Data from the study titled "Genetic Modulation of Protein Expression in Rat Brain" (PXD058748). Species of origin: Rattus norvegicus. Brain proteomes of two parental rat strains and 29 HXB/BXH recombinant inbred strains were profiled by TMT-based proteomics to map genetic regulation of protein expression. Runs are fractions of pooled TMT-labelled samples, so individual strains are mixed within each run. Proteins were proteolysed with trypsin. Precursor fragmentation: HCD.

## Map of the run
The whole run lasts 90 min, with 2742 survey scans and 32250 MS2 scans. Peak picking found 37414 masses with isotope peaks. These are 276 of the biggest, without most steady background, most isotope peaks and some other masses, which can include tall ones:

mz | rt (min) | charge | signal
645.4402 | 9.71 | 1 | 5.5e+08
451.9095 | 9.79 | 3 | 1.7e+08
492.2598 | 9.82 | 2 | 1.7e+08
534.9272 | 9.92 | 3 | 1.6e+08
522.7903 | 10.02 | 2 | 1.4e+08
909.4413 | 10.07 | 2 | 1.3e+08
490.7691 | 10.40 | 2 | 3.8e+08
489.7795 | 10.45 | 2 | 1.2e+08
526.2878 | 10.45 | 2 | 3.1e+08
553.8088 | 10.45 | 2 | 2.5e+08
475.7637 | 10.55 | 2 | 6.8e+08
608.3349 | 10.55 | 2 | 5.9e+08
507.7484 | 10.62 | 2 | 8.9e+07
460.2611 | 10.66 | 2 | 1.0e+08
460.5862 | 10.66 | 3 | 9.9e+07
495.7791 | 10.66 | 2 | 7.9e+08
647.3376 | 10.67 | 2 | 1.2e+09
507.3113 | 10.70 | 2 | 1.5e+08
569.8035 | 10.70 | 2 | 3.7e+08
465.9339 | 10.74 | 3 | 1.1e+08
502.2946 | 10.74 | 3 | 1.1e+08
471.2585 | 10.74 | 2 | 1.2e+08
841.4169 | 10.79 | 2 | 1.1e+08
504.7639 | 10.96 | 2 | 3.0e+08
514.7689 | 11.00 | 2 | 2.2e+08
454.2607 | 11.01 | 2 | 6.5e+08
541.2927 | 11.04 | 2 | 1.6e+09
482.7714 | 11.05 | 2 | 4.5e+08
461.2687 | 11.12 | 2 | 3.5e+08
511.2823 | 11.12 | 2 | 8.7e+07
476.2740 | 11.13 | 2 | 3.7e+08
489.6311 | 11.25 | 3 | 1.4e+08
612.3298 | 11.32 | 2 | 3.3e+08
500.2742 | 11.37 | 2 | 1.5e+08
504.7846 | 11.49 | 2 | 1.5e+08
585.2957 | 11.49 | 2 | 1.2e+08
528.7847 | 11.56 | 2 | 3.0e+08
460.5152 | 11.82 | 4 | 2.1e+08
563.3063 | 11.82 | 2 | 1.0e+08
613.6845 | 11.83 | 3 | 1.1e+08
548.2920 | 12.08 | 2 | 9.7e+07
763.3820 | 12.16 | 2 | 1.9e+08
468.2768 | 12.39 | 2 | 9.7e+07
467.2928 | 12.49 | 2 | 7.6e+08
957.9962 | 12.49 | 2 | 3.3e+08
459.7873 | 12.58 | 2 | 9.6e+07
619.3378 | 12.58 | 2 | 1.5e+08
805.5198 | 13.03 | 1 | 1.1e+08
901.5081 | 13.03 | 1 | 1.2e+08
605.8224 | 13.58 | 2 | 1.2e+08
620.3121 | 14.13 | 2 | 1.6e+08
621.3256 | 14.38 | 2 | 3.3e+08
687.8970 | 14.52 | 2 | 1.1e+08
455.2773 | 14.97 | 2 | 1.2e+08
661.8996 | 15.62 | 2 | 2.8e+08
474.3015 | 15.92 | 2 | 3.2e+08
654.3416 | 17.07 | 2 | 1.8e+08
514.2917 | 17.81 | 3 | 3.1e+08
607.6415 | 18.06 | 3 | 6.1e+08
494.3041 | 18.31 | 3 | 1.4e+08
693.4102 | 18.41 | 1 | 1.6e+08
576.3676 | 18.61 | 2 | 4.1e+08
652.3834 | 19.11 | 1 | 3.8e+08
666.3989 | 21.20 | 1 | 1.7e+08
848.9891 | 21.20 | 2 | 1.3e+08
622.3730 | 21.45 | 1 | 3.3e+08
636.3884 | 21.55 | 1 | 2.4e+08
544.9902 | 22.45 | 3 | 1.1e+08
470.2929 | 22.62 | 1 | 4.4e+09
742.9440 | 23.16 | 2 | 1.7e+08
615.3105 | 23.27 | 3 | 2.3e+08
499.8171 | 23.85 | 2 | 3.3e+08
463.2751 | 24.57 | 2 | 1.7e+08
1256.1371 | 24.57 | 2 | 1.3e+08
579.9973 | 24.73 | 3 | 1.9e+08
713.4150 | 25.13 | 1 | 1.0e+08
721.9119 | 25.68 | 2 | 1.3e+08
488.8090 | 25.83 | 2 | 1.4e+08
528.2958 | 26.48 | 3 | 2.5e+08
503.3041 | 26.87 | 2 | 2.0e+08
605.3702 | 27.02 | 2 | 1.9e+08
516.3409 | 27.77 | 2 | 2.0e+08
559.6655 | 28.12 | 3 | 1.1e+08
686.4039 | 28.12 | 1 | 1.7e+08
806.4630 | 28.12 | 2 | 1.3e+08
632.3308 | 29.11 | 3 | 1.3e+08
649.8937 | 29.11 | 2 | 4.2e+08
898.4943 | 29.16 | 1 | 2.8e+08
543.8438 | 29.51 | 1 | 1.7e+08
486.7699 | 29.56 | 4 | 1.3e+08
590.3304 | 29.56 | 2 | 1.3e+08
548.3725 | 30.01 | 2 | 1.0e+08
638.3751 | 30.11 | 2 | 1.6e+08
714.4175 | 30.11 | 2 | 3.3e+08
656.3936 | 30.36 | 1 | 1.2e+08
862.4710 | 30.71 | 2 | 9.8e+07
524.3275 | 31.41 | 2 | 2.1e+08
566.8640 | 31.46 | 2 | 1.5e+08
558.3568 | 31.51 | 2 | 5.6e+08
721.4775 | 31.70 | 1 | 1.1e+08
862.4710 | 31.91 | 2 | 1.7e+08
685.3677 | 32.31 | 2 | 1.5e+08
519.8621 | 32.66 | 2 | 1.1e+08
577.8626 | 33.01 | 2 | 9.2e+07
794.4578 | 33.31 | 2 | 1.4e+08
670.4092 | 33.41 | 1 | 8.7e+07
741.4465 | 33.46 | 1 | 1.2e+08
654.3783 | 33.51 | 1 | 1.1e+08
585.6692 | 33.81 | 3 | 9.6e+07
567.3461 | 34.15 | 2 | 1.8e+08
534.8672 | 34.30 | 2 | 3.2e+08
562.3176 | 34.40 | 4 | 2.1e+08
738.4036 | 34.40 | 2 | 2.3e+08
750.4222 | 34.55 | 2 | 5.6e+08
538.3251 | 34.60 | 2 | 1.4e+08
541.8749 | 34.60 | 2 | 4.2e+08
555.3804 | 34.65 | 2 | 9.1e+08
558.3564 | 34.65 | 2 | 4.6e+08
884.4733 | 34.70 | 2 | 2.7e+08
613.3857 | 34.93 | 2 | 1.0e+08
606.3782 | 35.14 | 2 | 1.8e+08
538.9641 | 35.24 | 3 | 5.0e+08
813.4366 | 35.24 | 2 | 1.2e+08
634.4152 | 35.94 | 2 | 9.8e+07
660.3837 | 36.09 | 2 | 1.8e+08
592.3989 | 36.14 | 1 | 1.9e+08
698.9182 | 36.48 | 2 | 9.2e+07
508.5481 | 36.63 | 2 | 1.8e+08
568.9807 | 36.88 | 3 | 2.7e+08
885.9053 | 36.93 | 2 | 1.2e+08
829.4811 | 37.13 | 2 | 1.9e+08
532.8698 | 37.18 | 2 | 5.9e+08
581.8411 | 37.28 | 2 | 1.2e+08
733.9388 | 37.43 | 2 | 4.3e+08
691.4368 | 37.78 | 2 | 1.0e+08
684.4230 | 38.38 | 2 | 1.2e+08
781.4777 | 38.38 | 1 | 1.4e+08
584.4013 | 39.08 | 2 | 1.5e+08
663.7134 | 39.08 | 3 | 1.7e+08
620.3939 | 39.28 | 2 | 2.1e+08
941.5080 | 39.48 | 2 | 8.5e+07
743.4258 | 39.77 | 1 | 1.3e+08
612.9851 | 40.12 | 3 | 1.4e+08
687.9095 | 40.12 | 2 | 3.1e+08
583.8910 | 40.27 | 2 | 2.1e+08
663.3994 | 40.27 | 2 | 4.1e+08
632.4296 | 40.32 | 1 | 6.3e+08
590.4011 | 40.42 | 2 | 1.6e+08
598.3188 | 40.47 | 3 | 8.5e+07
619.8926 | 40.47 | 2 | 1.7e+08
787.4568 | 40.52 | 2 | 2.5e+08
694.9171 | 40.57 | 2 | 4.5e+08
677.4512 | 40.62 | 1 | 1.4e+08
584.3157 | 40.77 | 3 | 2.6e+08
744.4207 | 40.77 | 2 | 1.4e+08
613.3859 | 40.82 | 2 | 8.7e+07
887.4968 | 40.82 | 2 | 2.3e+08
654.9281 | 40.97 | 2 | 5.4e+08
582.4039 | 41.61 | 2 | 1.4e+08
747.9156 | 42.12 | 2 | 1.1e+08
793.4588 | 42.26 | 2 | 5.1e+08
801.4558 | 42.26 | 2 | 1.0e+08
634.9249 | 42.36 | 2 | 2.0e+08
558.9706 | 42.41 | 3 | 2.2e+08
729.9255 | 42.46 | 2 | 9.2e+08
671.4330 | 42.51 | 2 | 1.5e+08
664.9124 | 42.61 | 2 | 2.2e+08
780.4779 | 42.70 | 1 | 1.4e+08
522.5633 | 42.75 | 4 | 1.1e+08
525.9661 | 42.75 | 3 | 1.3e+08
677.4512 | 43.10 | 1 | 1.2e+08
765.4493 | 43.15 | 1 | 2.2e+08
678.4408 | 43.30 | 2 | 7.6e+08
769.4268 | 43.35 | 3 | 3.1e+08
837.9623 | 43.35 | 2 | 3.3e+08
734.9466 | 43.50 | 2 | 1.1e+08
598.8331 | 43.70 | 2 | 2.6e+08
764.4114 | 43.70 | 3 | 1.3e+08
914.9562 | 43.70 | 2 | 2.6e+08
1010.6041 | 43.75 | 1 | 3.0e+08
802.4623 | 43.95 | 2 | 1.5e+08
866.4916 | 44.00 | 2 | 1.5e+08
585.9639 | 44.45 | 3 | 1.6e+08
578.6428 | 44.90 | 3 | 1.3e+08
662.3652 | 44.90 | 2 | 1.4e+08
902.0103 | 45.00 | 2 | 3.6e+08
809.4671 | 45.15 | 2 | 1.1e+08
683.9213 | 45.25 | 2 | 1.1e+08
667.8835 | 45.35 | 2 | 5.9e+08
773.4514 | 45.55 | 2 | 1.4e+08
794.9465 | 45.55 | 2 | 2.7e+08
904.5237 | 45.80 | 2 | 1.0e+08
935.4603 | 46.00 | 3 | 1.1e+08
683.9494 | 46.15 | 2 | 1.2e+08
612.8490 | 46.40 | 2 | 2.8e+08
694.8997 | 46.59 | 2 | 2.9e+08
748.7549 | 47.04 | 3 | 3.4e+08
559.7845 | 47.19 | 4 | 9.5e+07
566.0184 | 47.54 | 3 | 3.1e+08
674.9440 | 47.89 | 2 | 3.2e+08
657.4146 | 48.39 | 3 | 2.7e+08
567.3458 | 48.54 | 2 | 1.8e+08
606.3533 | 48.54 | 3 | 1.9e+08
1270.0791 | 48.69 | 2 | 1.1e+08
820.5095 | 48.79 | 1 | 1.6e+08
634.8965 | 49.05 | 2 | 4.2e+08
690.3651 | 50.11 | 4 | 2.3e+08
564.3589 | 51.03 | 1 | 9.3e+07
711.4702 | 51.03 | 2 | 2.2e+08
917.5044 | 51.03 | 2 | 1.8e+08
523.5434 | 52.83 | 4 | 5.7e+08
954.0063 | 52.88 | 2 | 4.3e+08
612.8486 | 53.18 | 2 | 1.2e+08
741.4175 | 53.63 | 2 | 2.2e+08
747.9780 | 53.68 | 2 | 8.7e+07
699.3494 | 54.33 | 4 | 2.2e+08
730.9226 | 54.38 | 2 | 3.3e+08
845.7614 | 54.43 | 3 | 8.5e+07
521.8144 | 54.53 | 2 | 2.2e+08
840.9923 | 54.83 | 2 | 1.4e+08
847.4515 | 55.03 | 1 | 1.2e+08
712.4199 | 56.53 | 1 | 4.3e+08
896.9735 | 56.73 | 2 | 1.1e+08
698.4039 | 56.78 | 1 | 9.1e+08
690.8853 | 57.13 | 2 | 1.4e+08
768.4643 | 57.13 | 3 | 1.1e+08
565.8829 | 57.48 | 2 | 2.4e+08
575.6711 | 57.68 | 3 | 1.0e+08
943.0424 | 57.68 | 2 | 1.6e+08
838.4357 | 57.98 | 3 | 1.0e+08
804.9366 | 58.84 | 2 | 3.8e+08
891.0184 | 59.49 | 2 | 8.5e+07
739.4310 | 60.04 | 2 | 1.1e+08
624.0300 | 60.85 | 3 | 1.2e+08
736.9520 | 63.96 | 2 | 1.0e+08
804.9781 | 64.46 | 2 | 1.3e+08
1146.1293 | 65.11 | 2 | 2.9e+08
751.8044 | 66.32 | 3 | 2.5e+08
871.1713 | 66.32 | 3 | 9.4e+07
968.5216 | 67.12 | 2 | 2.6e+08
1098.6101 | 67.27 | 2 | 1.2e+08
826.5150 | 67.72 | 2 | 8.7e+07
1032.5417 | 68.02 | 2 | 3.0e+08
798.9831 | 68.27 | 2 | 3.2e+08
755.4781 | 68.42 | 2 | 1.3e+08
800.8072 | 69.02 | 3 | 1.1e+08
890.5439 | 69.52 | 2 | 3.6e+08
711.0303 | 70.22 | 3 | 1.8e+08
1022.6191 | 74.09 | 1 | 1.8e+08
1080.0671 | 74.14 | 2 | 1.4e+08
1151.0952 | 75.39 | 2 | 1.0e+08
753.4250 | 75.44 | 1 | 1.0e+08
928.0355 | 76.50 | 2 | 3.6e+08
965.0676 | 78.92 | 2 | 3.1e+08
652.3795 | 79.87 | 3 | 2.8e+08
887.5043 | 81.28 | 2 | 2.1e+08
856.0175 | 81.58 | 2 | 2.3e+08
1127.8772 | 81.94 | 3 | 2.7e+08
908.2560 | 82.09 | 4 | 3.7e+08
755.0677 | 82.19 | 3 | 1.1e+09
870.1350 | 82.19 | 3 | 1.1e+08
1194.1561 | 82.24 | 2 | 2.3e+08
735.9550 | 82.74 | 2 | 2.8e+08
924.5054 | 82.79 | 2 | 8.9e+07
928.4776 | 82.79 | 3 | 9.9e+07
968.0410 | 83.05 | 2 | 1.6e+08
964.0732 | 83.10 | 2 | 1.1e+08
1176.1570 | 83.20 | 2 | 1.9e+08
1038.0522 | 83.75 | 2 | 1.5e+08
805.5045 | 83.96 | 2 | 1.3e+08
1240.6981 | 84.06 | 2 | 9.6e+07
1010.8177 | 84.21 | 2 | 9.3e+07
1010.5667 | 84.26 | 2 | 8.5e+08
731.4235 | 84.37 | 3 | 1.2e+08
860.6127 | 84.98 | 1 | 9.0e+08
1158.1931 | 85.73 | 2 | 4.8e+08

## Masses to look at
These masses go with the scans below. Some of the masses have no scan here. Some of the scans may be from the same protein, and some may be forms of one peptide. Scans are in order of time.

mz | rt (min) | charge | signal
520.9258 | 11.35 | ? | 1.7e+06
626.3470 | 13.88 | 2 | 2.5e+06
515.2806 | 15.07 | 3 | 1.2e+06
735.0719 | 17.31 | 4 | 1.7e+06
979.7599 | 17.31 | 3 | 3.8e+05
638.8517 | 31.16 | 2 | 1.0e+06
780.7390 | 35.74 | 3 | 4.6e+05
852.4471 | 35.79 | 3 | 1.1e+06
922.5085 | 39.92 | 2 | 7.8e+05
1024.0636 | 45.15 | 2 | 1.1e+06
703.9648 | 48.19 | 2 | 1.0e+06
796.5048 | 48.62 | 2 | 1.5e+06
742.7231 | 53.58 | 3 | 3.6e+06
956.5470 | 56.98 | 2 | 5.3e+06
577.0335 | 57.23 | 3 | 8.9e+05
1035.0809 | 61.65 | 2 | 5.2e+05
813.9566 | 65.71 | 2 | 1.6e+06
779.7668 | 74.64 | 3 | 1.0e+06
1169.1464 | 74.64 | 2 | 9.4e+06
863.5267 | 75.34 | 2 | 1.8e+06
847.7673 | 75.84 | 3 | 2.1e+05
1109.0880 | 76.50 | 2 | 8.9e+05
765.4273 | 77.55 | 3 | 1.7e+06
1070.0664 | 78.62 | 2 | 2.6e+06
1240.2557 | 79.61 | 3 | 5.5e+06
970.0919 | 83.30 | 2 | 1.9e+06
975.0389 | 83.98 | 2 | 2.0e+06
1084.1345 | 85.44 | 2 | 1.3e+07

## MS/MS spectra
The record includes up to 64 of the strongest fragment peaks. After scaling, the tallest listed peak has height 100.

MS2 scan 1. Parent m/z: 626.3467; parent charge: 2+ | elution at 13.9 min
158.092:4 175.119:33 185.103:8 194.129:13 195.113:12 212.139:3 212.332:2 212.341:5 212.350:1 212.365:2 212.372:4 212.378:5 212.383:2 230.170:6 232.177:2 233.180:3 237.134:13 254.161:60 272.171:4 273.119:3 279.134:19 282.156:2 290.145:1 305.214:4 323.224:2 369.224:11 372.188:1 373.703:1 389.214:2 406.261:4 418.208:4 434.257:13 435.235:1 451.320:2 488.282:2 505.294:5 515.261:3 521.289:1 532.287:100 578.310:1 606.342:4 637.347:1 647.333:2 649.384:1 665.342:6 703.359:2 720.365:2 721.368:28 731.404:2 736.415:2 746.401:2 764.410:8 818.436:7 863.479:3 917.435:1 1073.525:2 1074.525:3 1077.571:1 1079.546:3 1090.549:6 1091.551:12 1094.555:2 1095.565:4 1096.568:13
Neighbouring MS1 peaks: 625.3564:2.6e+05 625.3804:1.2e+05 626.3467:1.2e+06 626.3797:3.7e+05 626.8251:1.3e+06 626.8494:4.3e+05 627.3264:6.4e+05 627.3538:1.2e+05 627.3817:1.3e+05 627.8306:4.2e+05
Marked peaks: y1 = 175.119, y2 = 290.145, y3 = 389.214, y4 = 488.282, y7 = 731.404, y8 = 818.436, b1 = 434.257, b2 = 521.289, b3 = 578.310, b4 = 665.342, b5 = 764.410, b6 = 863.479, b8 = 1077.571, y1-NH3 = 158.092, y2-NH3 = 273.119, y3-NH3 = 372.188, b4-H2O = 647.333, b5-H2O = 746.401, a1 = 406.261, a4 = 637.347, a5 = 736.415, tag ion = 305.214
Matches:
- (tmtpro)-ESGSVVVDR: near certain, 99%

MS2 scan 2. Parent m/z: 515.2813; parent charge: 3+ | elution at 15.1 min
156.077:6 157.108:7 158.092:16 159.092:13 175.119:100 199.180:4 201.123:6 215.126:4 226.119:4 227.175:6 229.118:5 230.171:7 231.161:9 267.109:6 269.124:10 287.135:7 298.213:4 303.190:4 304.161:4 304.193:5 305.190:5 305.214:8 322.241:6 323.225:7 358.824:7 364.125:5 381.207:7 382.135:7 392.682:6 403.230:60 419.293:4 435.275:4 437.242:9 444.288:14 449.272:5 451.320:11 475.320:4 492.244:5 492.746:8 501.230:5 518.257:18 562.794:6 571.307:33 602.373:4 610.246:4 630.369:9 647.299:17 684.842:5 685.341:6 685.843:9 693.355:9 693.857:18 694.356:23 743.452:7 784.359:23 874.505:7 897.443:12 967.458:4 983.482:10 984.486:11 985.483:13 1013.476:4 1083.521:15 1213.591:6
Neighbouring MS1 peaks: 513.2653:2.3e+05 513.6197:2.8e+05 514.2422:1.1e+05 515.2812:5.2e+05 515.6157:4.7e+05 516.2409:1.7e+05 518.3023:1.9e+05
Marked peaks: y1 = 175.119, y2 = 304.161, y3 = 403.230, y4 = 518.257, y5 = 647.299, y6 = 784.359, y6++ = 392.682, y7 = 897.443, y8 = 1083.521, b1++ = 231.161, b4++ = 449.272, b6++ = 571.307, y1-H2O = 157.108, y1-NH3 = 158.092, y2-NH3 = 287.135, y4-NH3 = 501.230, b2-NH3 = 630.369, b3-NH3 = 743.452, b6-NH3++ = 562.794, int. VE-CO = 201.123, int. VE = 229.118, int. HE = 267.109, int. HED-H2O = 364.125, int. HED = 382.135, Imm-W = 159.092, tag ion = 305.214
Matches:
- (tmtpro)-RWIHEDVER: near certain, 99%

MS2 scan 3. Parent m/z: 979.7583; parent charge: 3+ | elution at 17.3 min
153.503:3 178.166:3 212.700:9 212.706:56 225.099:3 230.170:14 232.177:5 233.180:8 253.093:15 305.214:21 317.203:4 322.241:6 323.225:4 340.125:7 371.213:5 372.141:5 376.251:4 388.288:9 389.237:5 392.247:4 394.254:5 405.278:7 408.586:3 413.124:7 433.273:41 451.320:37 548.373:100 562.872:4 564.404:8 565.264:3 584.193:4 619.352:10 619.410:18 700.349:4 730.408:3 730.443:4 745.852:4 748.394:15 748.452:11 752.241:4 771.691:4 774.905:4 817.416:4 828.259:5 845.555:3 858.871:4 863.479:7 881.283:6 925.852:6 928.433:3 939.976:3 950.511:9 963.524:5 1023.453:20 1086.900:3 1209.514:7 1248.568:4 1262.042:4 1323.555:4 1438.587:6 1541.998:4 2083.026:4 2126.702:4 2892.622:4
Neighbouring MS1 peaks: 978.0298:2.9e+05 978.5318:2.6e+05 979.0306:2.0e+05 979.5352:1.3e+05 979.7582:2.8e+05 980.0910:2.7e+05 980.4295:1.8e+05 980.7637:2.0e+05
Marked peaks: y1 = 451.320, y2 = 548.373, y3 = 619.410, y4 = 748.452, y5 = 863.479, y6 = 950.511, b1 = 433.273, b2 = 619.352, b3 = 748.394, b5 = 1023.453, b7 = 1209.514, b8 = 1323.555, b9 = 1438.587, b12++ = 925.852, y4-H2O = 730.443, b15-NH3++ = 1086.900, a1 = 405.278, int. HS = 225.099, int. HD = 253.093, int. DHS = 340.125, int. DC(cam)H = 413.124, tag ion = 305.214
Matches:
- (tmtpro)-QWEC(cam)DGENDC(cam)HDHSDEAPK(tmtpro): near certain, 99%

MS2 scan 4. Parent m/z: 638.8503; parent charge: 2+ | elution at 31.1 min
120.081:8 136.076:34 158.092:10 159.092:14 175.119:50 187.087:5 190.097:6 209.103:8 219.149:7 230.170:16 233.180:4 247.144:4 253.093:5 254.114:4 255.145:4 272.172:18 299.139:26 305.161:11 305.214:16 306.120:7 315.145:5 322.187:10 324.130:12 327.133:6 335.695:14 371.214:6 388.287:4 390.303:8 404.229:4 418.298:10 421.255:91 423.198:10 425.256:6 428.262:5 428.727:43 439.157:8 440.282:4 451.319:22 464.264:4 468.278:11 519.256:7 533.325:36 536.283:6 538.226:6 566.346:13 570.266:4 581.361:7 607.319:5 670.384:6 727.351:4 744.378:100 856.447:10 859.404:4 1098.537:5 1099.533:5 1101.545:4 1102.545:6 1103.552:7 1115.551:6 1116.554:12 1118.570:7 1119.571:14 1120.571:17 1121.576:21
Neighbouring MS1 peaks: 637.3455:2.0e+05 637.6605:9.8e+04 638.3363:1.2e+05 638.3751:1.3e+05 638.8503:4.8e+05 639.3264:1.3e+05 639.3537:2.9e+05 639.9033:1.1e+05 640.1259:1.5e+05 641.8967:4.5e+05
Marked peaks: y1 = 175.119, y2 = 322.187, y3 = 421.255, y4 = 536.283, y5 = 607.319, y6 = 744.378, y7 = 859.404, b1 = 418.298, b2 = 533.325, b3 = 670.384, b4++ = 371.214, b5 = 856.447, b5++ = 428.727, y1-NH3 = 158.092, y2-NH3 = 305.161, y3-NH3 = 404.229, y4-NH3 = 519.256, y6-NH3 = 727.351, a1 = 390.303, int. HA = 209.103, int. VF-CO = 219.149, int. VF = 247.144, int. DH = 253.093, int. DHA = 324.130, int. HADV = 423.198, int. DHAD = 439.157, Imm-F = 120.081, tag ion = 305.214
Matches:
- (tmtpro)-LDHADVFR: near certain, 99%

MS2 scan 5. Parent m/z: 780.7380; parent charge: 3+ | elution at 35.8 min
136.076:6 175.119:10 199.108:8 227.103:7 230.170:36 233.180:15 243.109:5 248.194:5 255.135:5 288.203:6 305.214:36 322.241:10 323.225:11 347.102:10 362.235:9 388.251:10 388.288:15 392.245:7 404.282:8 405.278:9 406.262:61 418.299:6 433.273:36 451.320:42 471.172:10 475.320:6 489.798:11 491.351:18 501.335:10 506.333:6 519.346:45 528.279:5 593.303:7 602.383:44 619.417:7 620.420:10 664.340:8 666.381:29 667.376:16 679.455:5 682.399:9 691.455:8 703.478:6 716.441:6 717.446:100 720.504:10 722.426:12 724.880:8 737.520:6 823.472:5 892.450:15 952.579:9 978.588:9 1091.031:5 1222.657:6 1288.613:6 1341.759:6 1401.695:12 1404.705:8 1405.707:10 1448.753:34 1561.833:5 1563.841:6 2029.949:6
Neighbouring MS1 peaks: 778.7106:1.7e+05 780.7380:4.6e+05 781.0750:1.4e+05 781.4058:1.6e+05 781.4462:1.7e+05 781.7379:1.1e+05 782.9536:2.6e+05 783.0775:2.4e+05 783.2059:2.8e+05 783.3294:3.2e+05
Marked peaks: y1 = 451.320, y3 = 720.504, y5 = 978.588, y5++ = 489.798, y7 = 1222.657, y9 = 1448.753, y9++ = 724.880, y10 = 1561.833, b1 = 433.273, b2 = 593.303, b3 = 664.340, b5 = 892.450, y3-NH3 = 703.478, a1 = 405.278, int. C(cam)AD = 347.102, int. PEED = 471.172, int. EELR = 528.279, tag ion = 305.214
Matches:
- (tmtpro)-QC(cam)ADLPEEDEELRK(tmtpro): near certain, 99%

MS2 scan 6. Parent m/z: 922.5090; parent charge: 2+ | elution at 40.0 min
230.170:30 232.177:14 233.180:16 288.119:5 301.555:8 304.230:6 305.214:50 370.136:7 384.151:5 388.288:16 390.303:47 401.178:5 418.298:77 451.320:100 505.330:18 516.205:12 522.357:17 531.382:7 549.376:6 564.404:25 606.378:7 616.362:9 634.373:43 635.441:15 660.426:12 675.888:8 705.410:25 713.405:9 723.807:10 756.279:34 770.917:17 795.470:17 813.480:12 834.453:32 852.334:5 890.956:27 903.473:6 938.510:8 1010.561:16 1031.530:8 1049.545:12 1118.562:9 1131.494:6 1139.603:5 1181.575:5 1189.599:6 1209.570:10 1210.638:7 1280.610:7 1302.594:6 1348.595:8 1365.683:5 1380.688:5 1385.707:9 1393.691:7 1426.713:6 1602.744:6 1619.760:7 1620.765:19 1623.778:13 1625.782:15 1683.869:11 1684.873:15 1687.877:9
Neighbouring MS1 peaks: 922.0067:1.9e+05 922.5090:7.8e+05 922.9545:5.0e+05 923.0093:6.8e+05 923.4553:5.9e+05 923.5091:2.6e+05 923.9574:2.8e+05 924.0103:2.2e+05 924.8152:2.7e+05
Marked peaks: y1 = 451.320, y2 = 564.404, y3 = 635.441, y4 = 795.470, y6 = 1010.561, y7 = 1139.603, y8 = 1210.638, y10 = 1426.713, b1 = 418.298, b2 = 505.330, b3 = 634.373, b4 = 705.410, b5 = 834.453, b7 = 1049.545, b8 = 1209.570, b9 = 1280.610, b10 = 1393.691, b3-H2O = 616.362, b6-H2O = 903.473, b7-H2O = 1031.530, a1 = 390.303, a3 = 606.378, a8 = 1181.575, int. SEA = 288.119, tag ion = 305.214
Matches:
- (tmtpro)-LSEAESQC(cam)ALK(tmtpro): near certain, 99%

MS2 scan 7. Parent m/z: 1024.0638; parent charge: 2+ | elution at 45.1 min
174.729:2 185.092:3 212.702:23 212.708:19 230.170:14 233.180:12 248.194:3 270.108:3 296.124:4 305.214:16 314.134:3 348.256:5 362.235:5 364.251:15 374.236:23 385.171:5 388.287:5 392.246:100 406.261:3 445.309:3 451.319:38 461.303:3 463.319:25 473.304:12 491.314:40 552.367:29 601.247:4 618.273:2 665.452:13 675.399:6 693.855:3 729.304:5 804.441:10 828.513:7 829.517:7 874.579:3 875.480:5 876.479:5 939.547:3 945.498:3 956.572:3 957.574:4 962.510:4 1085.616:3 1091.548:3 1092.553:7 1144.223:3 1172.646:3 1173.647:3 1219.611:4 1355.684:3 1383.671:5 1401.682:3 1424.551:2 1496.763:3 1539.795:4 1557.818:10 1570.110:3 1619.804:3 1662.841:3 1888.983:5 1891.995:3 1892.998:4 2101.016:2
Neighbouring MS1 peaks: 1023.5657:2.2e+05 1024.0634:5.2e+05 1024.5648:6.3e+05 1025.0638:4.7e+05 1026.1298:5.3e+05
Marked peaks: y1 = 451.319, y2 = 552.367, y3 = 665.452, y4 = 828.513, y5 = 956.572, y6 = 1085.616, y7 = 1172.646, b1 = 392.246, b2 = 491.314, b4 = 675.399, b5 = 804.441, b6 = 875.480, b7 = 962.510, b8 = 1091.548, b9 = 1219.611, y5-NH3 = 939.547, y11-NH3 = 1539.795, b2-H2O = 473.304, a1 = 364.251, a2 = 463.319, int. PS = 185.092, int. PSE-H2O = 296.124, int. PSE = 314.134, int. PSEA = 385.171, int. PSEASE = 601.247, tag ion = 305.214, y4 isotope = 829.517, b6 isotope = 876.479, y5 isotope = 957.574, y7 isotope = 1173.647
Matches:
- (tmtpro)-SVPSEASEQYLTK(tmtpro): near certain, 99%

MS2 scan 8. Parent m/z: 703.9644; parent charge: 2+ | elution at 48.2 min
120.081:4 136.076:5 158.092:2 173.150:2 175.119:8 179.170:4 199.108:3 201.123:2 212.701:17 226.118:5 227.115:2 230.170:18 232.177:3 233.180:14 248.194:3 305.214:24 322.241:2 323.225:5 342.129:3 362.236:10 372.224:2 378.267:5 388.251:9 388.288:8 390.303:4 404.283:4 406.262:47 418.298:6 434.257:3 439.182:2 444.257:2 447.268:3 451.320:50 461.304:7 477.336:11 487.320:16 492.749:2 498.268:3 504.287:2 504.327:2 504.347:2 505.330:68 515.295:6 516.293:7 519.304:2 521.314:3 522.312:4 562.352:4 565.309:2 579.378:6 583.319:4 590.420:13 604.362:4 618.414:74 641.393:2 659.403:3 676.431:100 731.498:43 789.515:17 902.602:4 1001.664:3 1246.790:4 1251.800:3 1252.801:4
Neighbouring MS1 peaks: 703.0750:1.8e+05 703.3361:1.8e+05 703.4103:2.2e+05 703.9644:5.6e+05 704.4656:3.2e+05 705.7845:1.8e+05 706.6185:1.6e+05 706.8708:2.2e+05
Marked peaks: y1 = 451.320, y2 = 579.378, y3 = 676.431, y4 = 789.515, y5 = 902.602, y6 = 1001.664, b1 = 406.262, b2 = 505.330, b3 = 618.414, b4 = 731.498, y2-NH3 = 562.352, y3-NH3 = 659.403, b2-H2O = 487.320, a1 = 378.267, a2 = 477.336, a3 = 590.420, int. PQ = 226.118, tag ion = 305.214
Matches:
- (tmtpro)-TVILPQK(tmtpro): likely, 80%
- (tmtpro)-TVLIPQK(tmtpro): long shot, 20%
Mass alone cannot separate the I and L versions.

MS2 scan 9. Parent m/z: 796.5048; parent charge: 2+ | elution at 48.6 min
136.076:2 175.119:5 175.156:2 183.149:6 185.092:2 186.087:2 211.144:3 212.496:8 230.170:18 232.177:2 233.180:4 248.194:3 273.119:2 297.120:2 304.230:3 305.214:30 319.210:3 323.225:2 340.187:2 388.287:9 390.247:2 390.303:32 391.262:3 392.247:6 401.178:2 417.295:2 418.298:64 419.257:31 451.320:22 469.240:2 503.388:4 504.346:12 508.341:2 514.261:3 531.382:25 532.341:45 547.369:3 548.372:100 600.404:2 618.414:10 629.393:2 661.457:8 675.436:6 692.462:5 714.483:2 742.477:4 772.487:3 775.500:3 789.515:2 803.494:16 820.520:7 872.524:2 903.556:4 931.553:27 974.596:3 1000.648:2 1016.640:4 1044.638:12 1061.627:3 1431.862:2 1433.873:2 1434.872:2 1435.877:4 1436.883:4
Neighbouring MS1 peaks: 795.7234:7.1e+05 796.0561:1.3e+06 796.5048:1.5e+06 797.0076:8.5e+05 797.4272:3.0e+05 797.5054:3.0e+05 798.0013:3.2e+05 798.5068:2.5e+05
Marked peaks: y1 = 451.320, y2 = 548.372, y3 = 661.457, y4 = 789.515, y6 = 974.596, y7 = 1061.627, b1 = 418.298, b2 = 531.382, b3 = 618.414, b4 = 675.436, b5 = 803.494, b6 = 931.553, b7 = 1044.638, y4-NH3 = 772.487, b3-H2O = 600.404, a1 = 390.303, a2 = 503.388, a5 = 775.500, a6 = 903.556, a7 = 1016.640, int. LP-CO = 183.149, int. GQ = 186.087, int. LP = 211.144, int. SGQ = 273.119, int. SGQQ = 401.178, tag ion = 305.214
Matches:
- (tmtpro)-IISGQQLPK(tmtpro): near certain, 99%

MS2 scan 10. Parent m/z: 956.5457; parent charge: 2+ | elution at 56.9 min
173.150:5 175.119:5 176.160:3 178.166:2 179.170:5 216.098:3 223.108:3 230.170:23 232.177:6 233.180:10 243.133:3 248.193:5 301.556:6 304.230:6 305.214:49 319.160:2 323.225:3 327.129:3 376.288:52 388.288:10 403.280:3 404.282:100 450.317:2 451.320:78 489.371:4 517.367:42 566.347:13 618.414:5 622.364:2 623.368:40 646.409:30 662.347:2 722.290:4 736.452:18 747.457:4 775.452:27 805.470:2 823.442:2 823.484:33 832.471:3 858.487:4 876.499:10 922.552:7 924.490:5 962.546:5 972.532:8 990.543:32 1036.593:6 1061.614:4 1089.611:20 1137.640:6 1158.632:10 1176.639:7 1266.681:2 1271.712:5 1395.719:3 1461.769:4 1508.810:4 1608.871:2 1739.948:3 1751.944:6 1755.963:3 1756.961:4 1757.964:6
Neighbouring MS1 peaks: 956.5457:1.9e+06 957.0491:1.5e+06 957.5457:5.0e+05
Marked peaks: y1 = 451.320, y2 = 566.347, y3 = 623.368, y4 = 736.452, y5 = 823.484, y6 = 922.552, y7 = 1036.593, y8 = 1137.640, y9 = 1266.681, y10 = 1395.719, y11 = 1508.810, b1 = 404.282, b2 = 517.367, b3 = 646.409, b4 = 775.452, b5 = 876.499, b6 = 990.543, b7 = 1089.611, b8 = 1176.639, b11 = 1461.769, y5-H2O = 805.470, b5-H2O = 858.487, b6-H2O = 972.532, b8-H2O = 1158.632, b9-H2O = 1271.712, a1 = 376.288, a2 = 489.371, a3 = 618.414, a4 = 747.457, a6 = 962.546, a7 = 1061.614, int. TN = 216.098, int. LE = 243.133, tag ion = 305.214
Matches:
- (tmtpro)-VLEETNVSLGDK(tmtpro): near certain, 99%

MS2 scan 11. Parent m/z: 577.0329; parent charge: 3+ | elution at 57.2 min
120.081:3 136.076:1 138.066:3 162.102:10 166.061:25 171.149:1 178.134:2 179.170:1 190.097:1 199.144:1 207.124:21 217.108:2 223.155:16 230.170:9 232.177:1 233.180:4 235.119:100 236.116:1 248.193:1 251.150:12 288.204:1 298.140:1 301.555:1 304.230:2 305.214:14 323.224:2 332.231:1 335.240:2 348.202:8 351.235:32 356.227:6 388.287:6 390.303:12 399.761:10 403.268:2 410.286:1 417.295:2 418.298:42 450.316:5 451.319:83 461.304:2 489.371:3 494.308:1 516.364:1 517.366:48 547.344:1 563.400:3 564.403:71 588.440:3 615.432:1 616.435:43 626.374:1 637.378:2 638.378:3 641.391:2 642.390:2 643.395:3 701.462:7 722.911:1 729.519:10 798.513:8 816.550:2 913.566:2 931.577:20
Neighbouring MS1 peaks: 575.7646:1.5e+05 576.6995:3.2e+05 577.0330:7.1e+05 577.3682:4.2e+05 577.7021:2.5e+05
Marked peaks: y1 = 451.319, y2 = 564.403, y3 = 701.462, y3++ = 351.235, y4 = 798.513, y4++ = 399.761, b1 = 418.298, b2 = 517.366, b3 = 616.435, b4 = 729.519, b5 = 816.550, b6 = 931.577, b6-H2O = 913.566, a1 = 390.303, a2 = 489.371, a3 = 588.440, int. VV-CO = 171.149, int. VV = 199.144, int. PH-CO = 207.124, int. HI-CO = 223.155, int. PH = 235.119, int. HI = 251.150, int. PHI = 348.202, tag ion = 305.214
Matches:
- (tmtpro)-LVVISDPHIK(tmtpro): near certain, 99%

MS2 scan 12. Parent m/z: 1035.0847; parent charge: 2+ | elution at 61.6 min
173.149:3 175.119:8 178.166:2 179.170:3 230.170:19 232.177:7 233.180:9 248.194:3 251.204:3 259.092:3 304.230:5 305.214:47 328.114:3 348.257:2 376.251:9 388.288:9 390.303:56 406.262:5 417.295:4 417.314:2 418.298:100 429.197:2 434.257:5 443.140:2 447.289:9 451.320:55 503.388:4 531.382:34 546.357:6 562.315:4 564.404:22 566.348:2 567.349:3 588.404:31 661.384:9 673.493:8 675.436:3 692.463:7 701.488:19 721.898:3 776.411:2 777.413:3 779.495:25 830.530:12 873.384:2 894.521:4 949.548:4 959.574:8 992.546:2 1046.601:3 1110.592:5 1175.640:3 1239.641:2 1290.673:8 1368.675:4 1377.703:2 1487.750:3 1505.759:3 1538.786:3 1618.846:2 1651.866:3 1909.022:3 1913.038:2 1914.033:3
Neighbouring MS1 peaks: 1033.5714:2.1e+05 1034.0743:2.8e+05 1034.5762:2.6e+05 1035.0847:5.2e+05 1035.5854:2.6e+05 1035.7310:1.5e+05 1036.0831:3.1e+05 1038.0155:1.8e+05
Marked peaks: y1 = 451.320, y2 = 564.404, y3 = 692.463, y4 = 779.495, y5 = 894.521, y7 = 1110.592, y8 = 1239.641, y9 = 1368.675, y11 = 1538.786, y12 = 1651.866, b1 = 418.298, b2 = 531.382, b3 = 588.404, b4 = 701.488, b5 = 830.530, b6 = 959.574, b7 = 1046.601, b8 = 1175.640, b9 = 1290.673, b10 = 1377.703, b11 = 1505.759, b12 = 1618.846, y3-NH3 = 675.436, b11-H2O = 1487.750, a1 = 390.303, a2 = 503.388, a4 = 673.493, int. EE = 259.092, int. GIEE = 429.197, tag ion = 305.214
Matches:
- (tmtpro)-IIGIEESEDSQLK(tmtpro): likely, 80%
- (tmtpro)-ILGIEESEDSQLK(tmtpro): long shot, 20%
Mass alone cannot separate the I and L versions.

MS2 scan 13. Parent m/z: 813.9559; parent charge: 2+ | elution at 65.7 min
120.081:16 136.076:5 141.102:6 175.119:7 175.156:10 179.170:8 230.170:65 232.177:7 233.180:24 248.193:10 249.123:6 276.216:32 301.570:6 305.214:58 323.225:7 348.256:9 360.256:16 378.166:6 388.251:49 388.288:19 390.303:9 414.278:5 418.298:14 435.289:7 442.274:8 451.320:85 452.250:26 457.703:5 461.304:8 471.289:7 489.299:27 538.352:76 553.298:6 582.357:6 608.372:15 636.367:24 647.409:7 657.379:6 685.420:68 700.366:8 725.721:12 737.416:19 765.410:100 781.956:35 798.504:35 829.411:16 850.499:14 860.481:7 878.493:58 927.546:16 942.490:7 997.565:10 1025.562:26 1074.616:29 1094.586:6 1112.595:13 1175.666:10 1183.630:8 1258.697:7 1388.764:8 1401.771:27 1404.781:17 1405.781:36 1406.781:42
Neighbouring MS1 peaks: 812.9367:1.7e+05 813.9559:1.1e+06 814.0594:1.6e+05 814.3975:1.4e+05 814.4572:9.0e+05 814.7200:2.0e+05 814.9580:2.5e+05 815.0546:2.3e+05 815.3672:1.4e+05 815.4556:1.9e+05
Marked peaks: y1 = 451.320, y2 = 538.352, y3 = 685.420, y4 = 798.504, y5 = 927.546, y6 = 1074.616, y7 = 1175.666, b1 = 452.250, b2 = 553.298, b3 = 700.366, b4 = 829.411, b5 = 942.490, b2-CH4SO = 489.299, b3-CH4SO = 636.367, b4-CH4SO = 765.410, b5-CH4SO = 878.493, b6-CH4SO = 1025.562, b7-CH4SO = 1112.595, precursor-CH4SO++ = 781.956, int. TFE = 378.166, Imm-F = 120.081, tag ion = 305.214
Matches:
- (tmtpro)-M(ox)TFELFSK(tmtpro): near certain, 99%

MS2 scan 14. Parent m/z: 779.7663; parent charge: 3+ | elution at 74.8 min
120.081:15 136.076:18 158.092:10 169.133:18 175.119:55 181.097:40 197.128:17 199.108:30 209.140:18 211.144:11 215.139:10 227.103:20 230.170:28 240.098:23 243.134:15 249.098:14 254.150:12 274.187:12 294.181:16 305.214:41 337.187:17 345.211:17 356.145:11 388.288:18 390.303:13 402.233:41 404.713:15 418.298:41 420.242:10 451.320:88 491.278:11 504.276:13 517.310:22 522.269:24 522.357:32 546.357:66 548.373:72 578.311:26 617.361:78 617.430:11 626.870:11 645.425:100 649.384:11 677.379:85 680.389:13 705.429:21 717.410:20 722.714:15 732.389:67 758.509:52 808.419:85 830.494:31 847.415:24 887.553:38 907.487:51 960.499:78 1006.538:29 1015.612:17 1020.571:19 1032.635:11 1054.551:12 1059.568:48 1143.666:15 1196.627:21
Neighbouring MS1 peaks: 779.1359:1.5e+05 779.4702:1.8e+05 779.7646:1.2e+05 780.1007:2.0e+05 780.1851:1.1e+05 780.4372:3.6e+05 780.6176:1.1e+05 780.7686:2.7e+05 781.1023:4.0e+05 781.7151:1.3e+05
Marked peaks: y1 = 451.320, y2 = 522.357, y6 = 1006.538, b2 = 491.278, b3 = 578.311, b4 = 677.379, b5 = 808.419, b6 = 907.487, b7 = 1020.571, a4 = 649.384, int. PEE = 356.145, tag ion = 305.214
Matches:
- (tmtpro)-GESVMVLPTLPEEEAK(tmtpro): near certain, 99%

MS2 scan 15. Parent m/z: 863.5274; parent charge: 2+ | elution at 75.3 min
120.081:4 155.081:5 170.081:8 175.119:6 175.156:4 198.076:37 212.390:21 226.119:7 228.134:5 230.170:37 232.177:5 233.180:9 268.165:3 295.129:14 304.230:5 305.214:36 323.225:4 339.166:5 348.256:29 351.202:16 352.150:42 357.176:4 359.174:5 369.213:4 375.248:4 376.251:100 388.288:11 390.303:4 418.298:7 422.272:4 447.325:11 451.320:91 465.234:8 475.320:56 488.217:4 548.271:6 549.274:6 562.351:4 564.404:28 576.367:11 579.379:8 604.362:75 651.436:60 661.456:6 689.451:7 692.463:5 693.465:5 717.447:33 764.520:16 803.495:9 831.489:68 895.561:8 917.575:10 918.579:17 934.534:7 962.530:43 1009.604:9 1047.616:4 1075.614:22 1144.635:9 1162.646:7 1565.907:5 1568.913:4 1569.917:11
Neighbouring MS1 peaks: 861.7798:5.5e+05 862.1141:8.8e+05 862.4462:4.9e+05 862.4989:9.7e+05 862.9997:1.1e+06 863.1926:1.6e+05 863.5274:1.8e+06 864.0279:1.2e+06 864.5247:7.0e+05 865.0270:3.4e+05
Marked peaks: y1 = 451.320, y2 = 564.404, y3 = 651.436, y4 = 764.520, y5 = 895.561, y6 = 1009.604, b1 = 376.251, b2 = 475.320, b3 = 604.362, b4 = 717.447, b5 = 831.489, b6 = 962.530, b7 = 1075.614, b8 = 1162.646, b8-H2O = 1144.635, a1 = 348.256, a2 = 447.325, a3 = 576.367, a4 = 689.451, a5 = 803.495, a6 = 934.534, a7 = 1047.616, int. LN = 228.134, int. ELN-H2O = 339.166, int. ELN = 357.176, int. LNM = 359.174, int. ELNM = 488.217, tag ion = 305.214
Matches:
- (tmtpro)-AVELNMISLK(tmtpro): near certain, 99%

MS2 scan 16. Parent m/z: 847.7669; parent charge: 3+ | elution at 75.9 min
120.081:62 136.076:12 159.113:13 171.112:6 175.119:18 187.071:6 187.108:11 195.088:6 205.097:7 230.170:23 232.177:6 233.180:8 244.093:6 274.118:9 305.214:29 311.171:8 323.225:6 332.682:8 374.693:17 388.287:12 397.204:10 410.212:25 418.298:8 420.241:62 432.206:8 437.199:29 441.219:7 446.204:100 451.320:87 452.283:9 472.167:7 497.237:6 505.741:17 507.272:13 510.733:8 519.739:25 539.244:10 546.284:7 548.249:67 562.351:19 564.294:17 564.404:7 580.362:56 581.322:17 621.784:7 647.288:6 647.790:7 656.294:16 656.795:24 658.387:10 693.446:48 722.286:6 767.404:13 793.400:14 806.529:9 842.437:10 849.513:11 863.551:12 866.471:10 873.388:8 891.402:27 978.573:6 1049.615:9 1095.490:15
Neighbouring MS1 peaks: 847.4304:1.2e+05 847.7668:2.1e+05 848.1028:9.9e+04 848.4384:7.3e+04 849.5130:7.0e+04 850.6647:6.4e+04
Marked peaks: y1 = 451.320, y2 = 580.362, y3 = 693.446, y4 = 806.529, y5 = 863.551, y6 = 978.573, y7 = 1049.615, b1 = 420.241, b2 = 507.272, b3 = 564.294, y2-H2O = 562.351, b3-H2O = 546.284, b6-CH4SO = 891.402, b8-CH4SO = 1095.490, int. ADG = 244.093, Imm-F = 120.081, tag ion = 305.214
Matches:
- (tmtpro)-DSGM(ox)EDFGFSVADGLLEK(tmtpro): very likely, 90%

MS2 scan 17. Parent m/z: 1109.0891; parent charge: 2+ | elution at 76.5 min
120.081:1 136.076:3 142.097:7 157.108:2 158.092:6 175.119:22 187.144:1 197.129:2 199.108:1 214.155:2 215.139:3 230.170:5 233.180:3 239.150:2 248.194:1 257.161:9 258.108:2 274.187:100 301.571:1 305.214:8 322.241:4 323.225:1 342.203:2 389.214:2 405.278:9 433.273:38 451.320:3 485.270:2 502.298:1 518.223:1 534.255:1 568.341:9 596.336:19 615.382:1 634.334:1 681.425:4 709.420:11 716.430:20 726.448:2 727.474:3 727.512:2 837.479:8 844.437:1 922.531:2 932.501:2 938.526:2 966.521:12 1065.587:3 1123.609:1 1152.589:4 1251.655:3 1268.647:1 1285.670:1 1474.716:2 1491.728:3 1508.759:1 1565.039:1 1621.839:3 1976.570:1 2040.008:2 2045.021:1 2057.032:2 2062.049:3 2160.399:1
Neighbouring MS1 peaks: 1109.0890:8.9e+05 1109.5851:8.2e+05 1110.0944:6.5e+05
Marked peaks: y1 = 175.119, y2 = 274.187, y3 = 389.214, y4 = 502.298, y5 = 615.382, y6 = 716.430, y8 = 932.501, y10 = 1152.589, y11 = 1251.655, y13 = 1508.759, y14 = 1621.839, b1 = 433.273, b2 = 596.336, b3 = 709.420, b4 = 837.479, b5 = 966.521, b6 = 1065.587, b8 = 1285.670, y1-H2O = 157.108, y1-NH3 = 158.092, y2-NH3 = 257.161, y4-NH3 = 485.270, y13-NH3 = 1491.728, b8-NH3 = 1268.647, a1 = 405.278, a2 = 568.341, a3 = 681.425, a5 = 938.526, int. TI-CO = 187.144, int. TI-H2O = 197.129, int. TI = 215.139, int. QE = 258.108, int. ILD = 342.203, int. YLQE = 534.255, Imm-Y = 136.076, tag ion = 305.214
Matches:
- (tmtpro)-QYLQEVGYTDTILDVR: near certain, 99%

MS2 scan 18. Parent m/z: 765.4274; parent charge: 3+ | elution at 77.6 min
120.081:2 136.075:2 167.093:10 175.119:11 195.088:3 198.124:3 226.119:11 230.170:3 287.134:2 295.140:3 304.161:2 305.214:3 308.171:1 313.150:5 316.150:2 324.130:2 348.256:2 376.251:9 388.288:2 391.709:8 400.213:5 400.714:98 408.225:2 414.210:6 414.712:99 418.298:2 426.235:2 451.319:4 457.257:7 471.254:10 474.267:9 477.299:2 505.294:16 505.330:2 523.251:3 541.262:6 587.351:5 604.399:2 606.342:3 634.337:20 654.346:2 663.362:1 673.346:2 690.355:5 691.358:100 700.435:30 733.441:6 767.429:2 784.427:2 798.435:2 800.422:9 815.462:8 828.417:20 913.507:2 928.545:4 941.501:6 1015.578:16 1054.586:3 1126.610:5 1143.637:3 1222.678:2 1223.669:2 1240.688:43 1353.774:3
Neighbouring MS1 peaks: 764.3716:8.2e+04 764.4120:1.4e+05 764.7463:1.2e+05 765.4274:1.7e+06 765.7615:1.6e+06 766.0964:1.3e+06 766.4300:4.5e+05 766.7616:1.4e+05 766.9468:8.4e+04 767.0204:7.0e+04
Marked peaks: y1 = 175.119, y2 = 304.161, y4 = 474.267, y5 = 587.351, y6 = 700.435, y7 = 815.462, y8 = 928.545, y9 = 1015.578, y10 = 1143.637, y11 = 1240.688, y12 = 1353.774, b1 = 376.251, b2 = 505.294, b3 = 634.337, b4 = 691.358, b5 = 828.417, b5++ = 414.712, b6 = 941.501, b6++ = 471.254, b7 = 1054.586, y2-NH3 = 287.134, y7-NH3 = 798.435, y10-NH3 = 1126.610, y11-H2O = 1222.678, y11-NH3 = 1223.669, b4-H2O = 673.346, a1 = 348.256, a2 = 477.299, a3 = 606.342, a4 = 663.362, a5 = 800.422, a6 = 913.507, int. GH-CO = 167.093, int. GH = 195.088, int. PQ-CO = 198.124, int. PQ = 226.119, int. PQS-H2O = 295.140, int. GHL = 308.171, int. PQS = 313.150, int. SLD = 316.150, int. EGH = 324.130, int. IPQS = 426.235, int. PQSLD = 541.262, int. PQSLDL = 654.346, tag ion = 305.214
Matches:
- (tmtpro)-AEEGHLIPQSLDLIGLER: near certain, 99%

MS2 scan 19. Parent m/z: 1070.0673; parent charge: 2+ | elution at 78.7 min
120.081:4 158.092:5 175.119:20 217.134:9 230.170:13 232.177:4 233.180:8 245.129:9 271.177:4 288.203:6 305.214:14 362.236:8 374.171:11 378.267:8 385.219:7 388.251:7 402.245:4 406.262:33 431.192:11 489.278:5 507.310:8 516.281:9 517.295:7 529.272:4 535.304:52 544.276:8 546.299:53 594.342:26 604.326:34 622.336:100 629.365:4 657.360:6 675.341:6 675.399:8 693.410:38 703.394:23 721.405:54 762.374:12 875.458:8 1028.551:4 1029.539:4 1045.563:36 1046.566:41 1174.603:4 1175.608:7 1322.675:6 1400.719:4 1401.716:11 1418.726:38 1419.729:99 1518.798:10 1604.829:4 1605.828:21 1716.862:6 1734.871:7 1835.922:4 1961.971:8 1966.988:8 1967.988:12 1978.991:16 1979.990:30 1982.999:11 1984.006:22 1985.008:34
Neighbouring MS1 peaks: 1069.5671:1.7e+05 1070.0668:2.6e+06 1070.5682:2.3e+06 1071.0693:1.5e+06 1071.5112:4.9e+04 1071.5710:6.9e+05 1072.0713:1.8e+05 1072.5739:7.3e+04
Marked peaks: y1 = 175.119, y2 = 288.203, y3 = 402.245, y4 = 489.278, y5 = 546.299, y6 = 675.341, y7 = 762.374, y8 = 875.458, y10 = 1045.563, y11 = 1174.603, y13 = 1418.726, y15 = 1604.829, b1 = 406.262, b2 = 535.304, b3 = 622.336, b4 = 721.405, y1-NH3 = 158.092, y2-NH3 = 271.177, y3-NH3 = 385.219, y5-NH3 = 529.272, y13-H2O = 1400.719, b2-H2O = 517.295, b3-H2O = 604.326, b4-H2O = 703.394, a1 = 378.267, a2 = 507.310, a3 = 594.342, a4 = 693.410, int. PF-CO = 217.134, int. PF = 245.129, int. PFE = 374.171, int. PFEG = 431.192, int. PFEGL = 544.276, int. PFEGLL = 657.360, Imm-F = 120.081, tag ion = 305.214, y10 isotope = 1046.566
Matches:
- (tmtpro)-TESVPFEGLLSEGSNIR: near certain, 99%

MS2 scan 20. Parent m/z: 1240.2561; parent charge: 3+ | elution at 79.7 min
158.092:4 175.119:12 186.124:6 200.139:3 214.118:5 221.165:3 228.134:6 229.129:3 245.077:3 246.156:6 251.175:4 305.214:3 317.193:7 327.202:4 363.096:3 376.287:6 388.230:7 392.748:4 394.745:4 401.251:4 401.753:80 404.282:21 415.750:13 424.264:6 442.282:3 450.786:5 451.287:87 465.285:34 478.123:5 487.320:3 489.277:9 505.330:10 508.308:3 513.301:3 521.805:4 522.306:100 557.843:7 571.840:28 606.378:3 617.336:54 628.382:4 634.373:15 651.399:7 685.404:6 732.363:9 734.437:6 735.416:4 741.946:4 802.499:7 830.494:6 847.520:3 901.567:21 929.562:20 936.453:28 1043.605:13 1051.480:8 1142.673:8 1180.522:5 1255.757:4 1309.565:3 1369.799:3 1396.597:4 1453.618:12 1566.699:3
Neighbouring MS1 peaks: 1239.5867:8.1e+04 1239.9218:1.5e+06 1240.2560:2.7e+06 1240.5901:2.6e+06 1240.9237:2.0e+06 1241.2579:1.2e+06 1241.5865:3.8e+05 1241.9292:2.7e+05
Marked peaks: y1 = 175.119, y2 = 246.156, y3 = 317.193, y4 = 388.230, y5 = 489.277, y7 = 617.336, y8 = 732.363, y10 = 936.453, y11 = 1051.480, y12 = 1180.522, y13 = 1309.565, y14 = 1396.597, y15 = 1453.618, y16 = 1566.699, b1 = 404.282, b2 = 505.330, b3 = 634.373, y1-NH3 = 158.092, y2-NH3 = 229.129, b2-H2O = 487.320, b5-CH4SO = 830.494, b6-CH4SO = 929.562, b7-CH4SO = 1043.605, b8-CH4SO = 1142.673, b9-CH4SO = 1255.757, b10-CH4SO = 1369.799, a1 = 376.287, a3 = 606.378, int. AAA = 214.118, int. LVN = 327.202, int. C(cam)SD = 363.096, int. C(cam)SDD = 478.123, tag ion = 305.214
Matches:
- (tmtpro)-VTEM(ox)LVNVLNIC(cam)SDDELGSEEDGFDGATAAAR: near certain, 99%

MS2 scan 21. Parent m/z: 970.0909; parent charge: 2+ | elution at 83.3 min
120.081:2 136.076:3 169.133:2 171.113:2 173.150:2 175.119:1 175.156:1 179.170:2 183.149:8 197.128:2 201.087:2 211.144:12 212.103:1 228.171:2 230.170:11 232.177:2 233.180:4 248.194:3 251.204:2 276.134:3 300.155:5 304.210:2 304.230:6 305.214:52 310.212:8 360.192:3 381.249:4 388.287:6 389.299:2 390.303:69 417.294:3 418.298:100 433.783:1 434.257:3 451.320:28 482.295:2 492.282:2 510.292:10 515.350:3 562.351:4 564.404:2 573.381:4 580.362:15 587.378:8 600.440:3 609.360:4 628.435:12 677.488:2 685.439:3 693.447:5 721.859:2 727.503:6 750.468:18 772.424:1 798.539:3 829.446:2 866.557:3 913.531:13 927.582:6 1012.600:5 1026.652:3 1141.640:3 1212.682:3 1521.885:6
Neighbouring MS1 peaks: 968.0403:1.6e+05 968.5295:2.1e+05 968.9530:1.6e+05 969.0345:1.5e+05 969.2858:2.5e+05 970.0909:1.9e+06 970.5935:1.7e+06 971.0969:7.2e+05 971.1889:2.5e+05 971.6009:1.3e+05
Marked peaks: y1 = 451.320, y2 = 580.362, y3 = 693.447, y4 = 750.468, y5 = 913.531, y6 = 1012.600, y7 = 1141.640, y8 = 1212.682, y11 = 1521.885, b1 = 418.298, b2 = 515.350, b3 = 628.435, b4 = 727.503, b5 = 798.539, b6 = 927.582, b7 = 1026.652, y2-H2O = 562.351, a1 = 390.303, a3 = 600.440, int. VA = 171.113, int. PL-CO = 183.149, int. AE = 201.087, int. PL = 211.144, int. VAE = 300.155, int. PLV = 310.212, int. PLVA = 381.249, int. PLVAE = 510.292, int. PLVAEV = 609.360, Imm-Y = 136.076, tag ion = 305.214
Matches:
- (tmtpro)-IPLVAEVYGIEK(tmtpro): near certain, 99%

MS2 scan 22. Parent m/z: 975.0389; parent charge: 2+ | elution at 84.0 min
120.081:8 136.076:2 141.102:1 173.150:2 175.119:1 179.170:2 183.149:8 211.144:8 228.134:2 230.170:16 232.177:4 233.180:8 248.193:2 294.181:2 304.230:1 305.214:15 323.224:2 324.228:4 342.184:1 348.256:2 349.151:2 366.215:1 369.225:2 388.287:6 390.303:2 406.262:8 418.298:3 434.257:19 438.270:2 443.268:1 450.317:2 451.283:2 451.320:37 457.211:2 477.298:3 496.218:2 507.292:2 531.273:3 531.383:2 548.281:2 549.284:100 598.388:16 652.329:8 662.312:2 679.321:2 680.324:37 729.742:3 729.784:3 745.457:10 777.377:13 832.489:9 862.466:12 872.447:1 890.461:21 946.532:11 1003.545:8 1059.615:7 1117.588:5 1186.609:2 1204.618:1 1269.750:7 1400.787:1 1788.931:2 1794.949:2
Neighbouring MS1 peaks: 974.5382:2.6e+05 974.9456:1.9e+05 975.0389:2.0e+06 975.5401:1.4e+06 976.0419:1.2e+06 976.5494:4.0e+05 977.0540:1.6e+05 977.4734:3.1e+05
Marked peaks: y1 = 451.320, y2 = 598.388, y3 = 745.457, y4 = 832.489, y5 = 946.532, y6 = 1059.615, y8 = 1269.750, y9 = 1400.787, b1 = 434.257, b2 = 549.284, b3 = 680.324, b4 = 777.377, b5 = 890.461, b6 = 1003.545, b7 = 1117.588, b8 = 1204.618, b2-H2O = 531.273, b3-H2O = 662.312, b5-H2O = 872.447, b8-H2O = 1186.609, a1 = 406.262, a3 = 652.329, a5 = 862.466, int. PI-CO = 183.149, int. PI = 211.144, int. IN = 228.134, int. PII = 324.228, int. MPI = 342.184, int. NSF = 349.151, int. PIIN = 438.270, int. DMPI = 457.211, int. NSFF = 496.218, Imm-F = 120.081, tag ion = 305.214
Matches:
- (tmtpro)-EDMPIINSFFK(tmtpro): near certain, 99%

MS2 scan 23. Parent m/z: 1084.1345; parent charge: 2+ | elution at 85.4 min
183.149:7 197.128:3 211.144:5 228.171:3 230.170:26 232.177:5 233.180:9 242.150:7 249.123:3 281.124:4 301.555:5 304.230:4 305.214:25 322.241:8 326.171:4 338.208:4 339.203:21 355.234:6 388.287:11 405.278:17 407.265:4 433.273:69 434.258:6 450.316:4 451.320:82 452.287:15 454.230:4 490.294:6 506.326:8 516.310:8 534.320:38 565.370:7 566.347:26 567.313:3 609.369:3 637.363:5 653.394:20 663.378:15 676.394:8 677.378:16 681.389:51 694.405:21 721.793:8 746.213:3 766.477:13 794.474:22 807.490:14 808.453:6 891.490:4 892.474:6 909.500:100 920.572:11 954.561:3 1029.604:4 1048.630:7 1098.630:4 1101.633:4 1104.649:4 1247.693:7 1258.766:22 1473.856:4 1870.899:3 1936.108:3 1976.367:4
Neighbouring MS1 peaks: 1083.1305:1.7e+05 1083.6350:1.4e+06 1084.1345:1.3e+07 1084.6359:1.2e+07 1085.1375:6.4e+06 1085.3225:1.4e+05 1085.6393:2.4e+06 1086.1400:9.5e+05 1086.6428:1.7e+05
Marked peaks: y1 = 451.320, y2 = 566.347, y3 = 694.405, y4 = 807.490, y5 = 920.572, y6 = 1048.630, y8 = 1258.766, b1 = 433.273, b2 = 534.320, b3 = 681.389, b4 = 794.474, b5 = 909.500, b8 = 1247.693, b10 = 1473.856, y3-H2O = 676.394, y3-NH3 = 677.378, b2-H2O = 516.310, b3-H2O = 663.378, b5-H2O = 891.490, b5-NH3 = 892.474, b7-H2O = 1101.633, a1 = 405.278, a2 = 506.326, a3 = 653.394, a4 = 766.477, int. PL-CO = 183.149, int. PL = 211.144, int. LQ = 242.150, int. TF = 249.123, int. IDP = 326.171, int. PLQ = 339.203, int. LQL = 355.234, int. PLQL = 452.287, int. DPLQ = 454.230, int. PLQLL = 565.370, tag ion = 305.214
Matches:
- (tmtpro)-QTFIDPLQLLQDK(tmtpro): near certain, 99%

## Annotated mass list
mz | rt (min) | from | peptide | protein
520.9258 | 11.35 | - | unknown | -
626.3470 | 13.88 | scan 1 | (tmtpro)-ESGSVVVDR | Mia3
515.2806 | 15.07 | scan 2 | (tmtpro)-RWIHEDVER | Calu
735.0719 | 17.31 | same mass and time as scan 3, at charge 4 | (tmtpro)-QWEC(cam)DGENDC(cam)HDHSDEAPK(tmtpro) | Lrp1
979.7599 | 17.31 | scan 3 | (tmtpro)-QWEC(cam)DGENDC(cam)HDHSDEAPK(tmtpro) | Lrp1
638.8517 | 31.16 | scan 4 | (tmtpro)-LDHADVFR | Sbf1
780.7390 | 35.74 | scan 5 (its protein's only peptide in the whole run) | (tmtpro)-QC(cam)ADLPEEDEELRK(tmtpro) | Vps18 (rests on one peptide)
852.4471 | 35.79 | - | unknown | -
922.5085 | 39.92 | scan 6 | (tmtpro)-LSEAESQC(cam)ALK(tmtpro) | Evi5
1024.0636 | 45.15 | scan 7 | (tmtpro)-SVPSEASEQYLTK(tmtpro) | Nrcam
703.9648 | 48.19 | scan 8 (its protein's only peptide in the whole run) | (tmtpro)-TVILPQK(tmtpro) (I or L uncertain) | Reln (rests on one peptide)
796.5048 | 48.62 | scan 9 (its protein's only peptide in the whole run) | (tmtpro)-IISGQQLPK(tmtpro) | Plch2 (rests on one peptide)
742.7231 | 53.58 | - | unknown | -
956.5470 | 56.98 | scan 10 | (tmtpro)-VLEETNVSLGDK(tmtpro) | Mia3
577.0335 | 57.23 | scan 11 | (tmtpro)-LVVISDPHIK(tmtpro) | Ganc
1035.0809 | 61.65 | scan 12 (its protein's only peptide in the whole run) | (tmtpro)-IIGIEESEDSQLK(tmtpro) (I or L uncertain) | LINE-1 retrotransposable element ORF1 protein (Q6TXE2) (rests on one peptide)
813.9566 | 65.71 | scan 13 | (tmtpro)-M(ox)TFELFSK(tmtpro) | Gsto1
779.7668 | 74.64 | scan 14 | (tmtpro)-GESVMVLPTLPEEEAK(tmtpro) | Prdx6
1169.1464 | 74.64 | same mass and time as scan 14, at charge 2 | (tmtpro)-GESVMVLPTLPEEEAK(tmtpro) | Prdx6
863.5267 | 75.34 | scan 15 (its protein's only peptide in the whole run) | (tmtpro)-AVELNMISLK(tmtpro) | Psat1 (rests on one peptide)
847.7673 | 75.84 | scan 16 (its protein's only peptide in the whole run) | (tmtpro)-DSGM(ox)EDFGFSVADGLLEK(tmtpro) | Grip1 (rests on one peptide)
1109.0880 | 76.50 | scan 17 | (tmtpro)-QYLQEVGYTDTILDVR | Strn3
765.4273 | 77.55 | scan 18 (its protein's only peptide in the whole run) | (tmtpro)-AEEGHLIPQSLDLIGLER | Tdp2 (rests on one peptide)
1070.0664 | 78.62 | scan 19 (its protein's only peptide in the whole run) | (tmtpro)-TESVPFEGLLSEGSNIR | Sez6l (rests on one peptide)
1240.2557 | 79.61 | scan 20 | (tmtpro)-VTEM(ox)LVNVLNIC(cam)SDDELGSEEDGFDGATAAAR | Ppp3ca
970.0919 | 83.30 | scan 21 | (tmtpro)-IPLVAEVYGIEK(tmtpro) | Ganc
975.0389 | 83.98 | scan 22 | (tmtpro)-EDMPIINSFFK(tmtpro) | Mia3
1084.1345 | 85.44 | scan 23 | (tmtpro)-QTFIDPLQLLQDK(tmtpro) | Sh3gl3

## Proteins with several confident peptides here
- Scans 1, 10 and 22: 3 peptides of MIA SH3 domain ER export factor 3 (Mia3, A0ABK0LMS4). These scans cover residues 790-798, 908-918 and 1337-1348 of its 1968 residues.
- Scans 11 and 21: 2 peptides of Glucosidase, alpha; neutral C (Ganc, D4A7G5). These scans cover residues 68-79 and 431-440 of its 913 residues.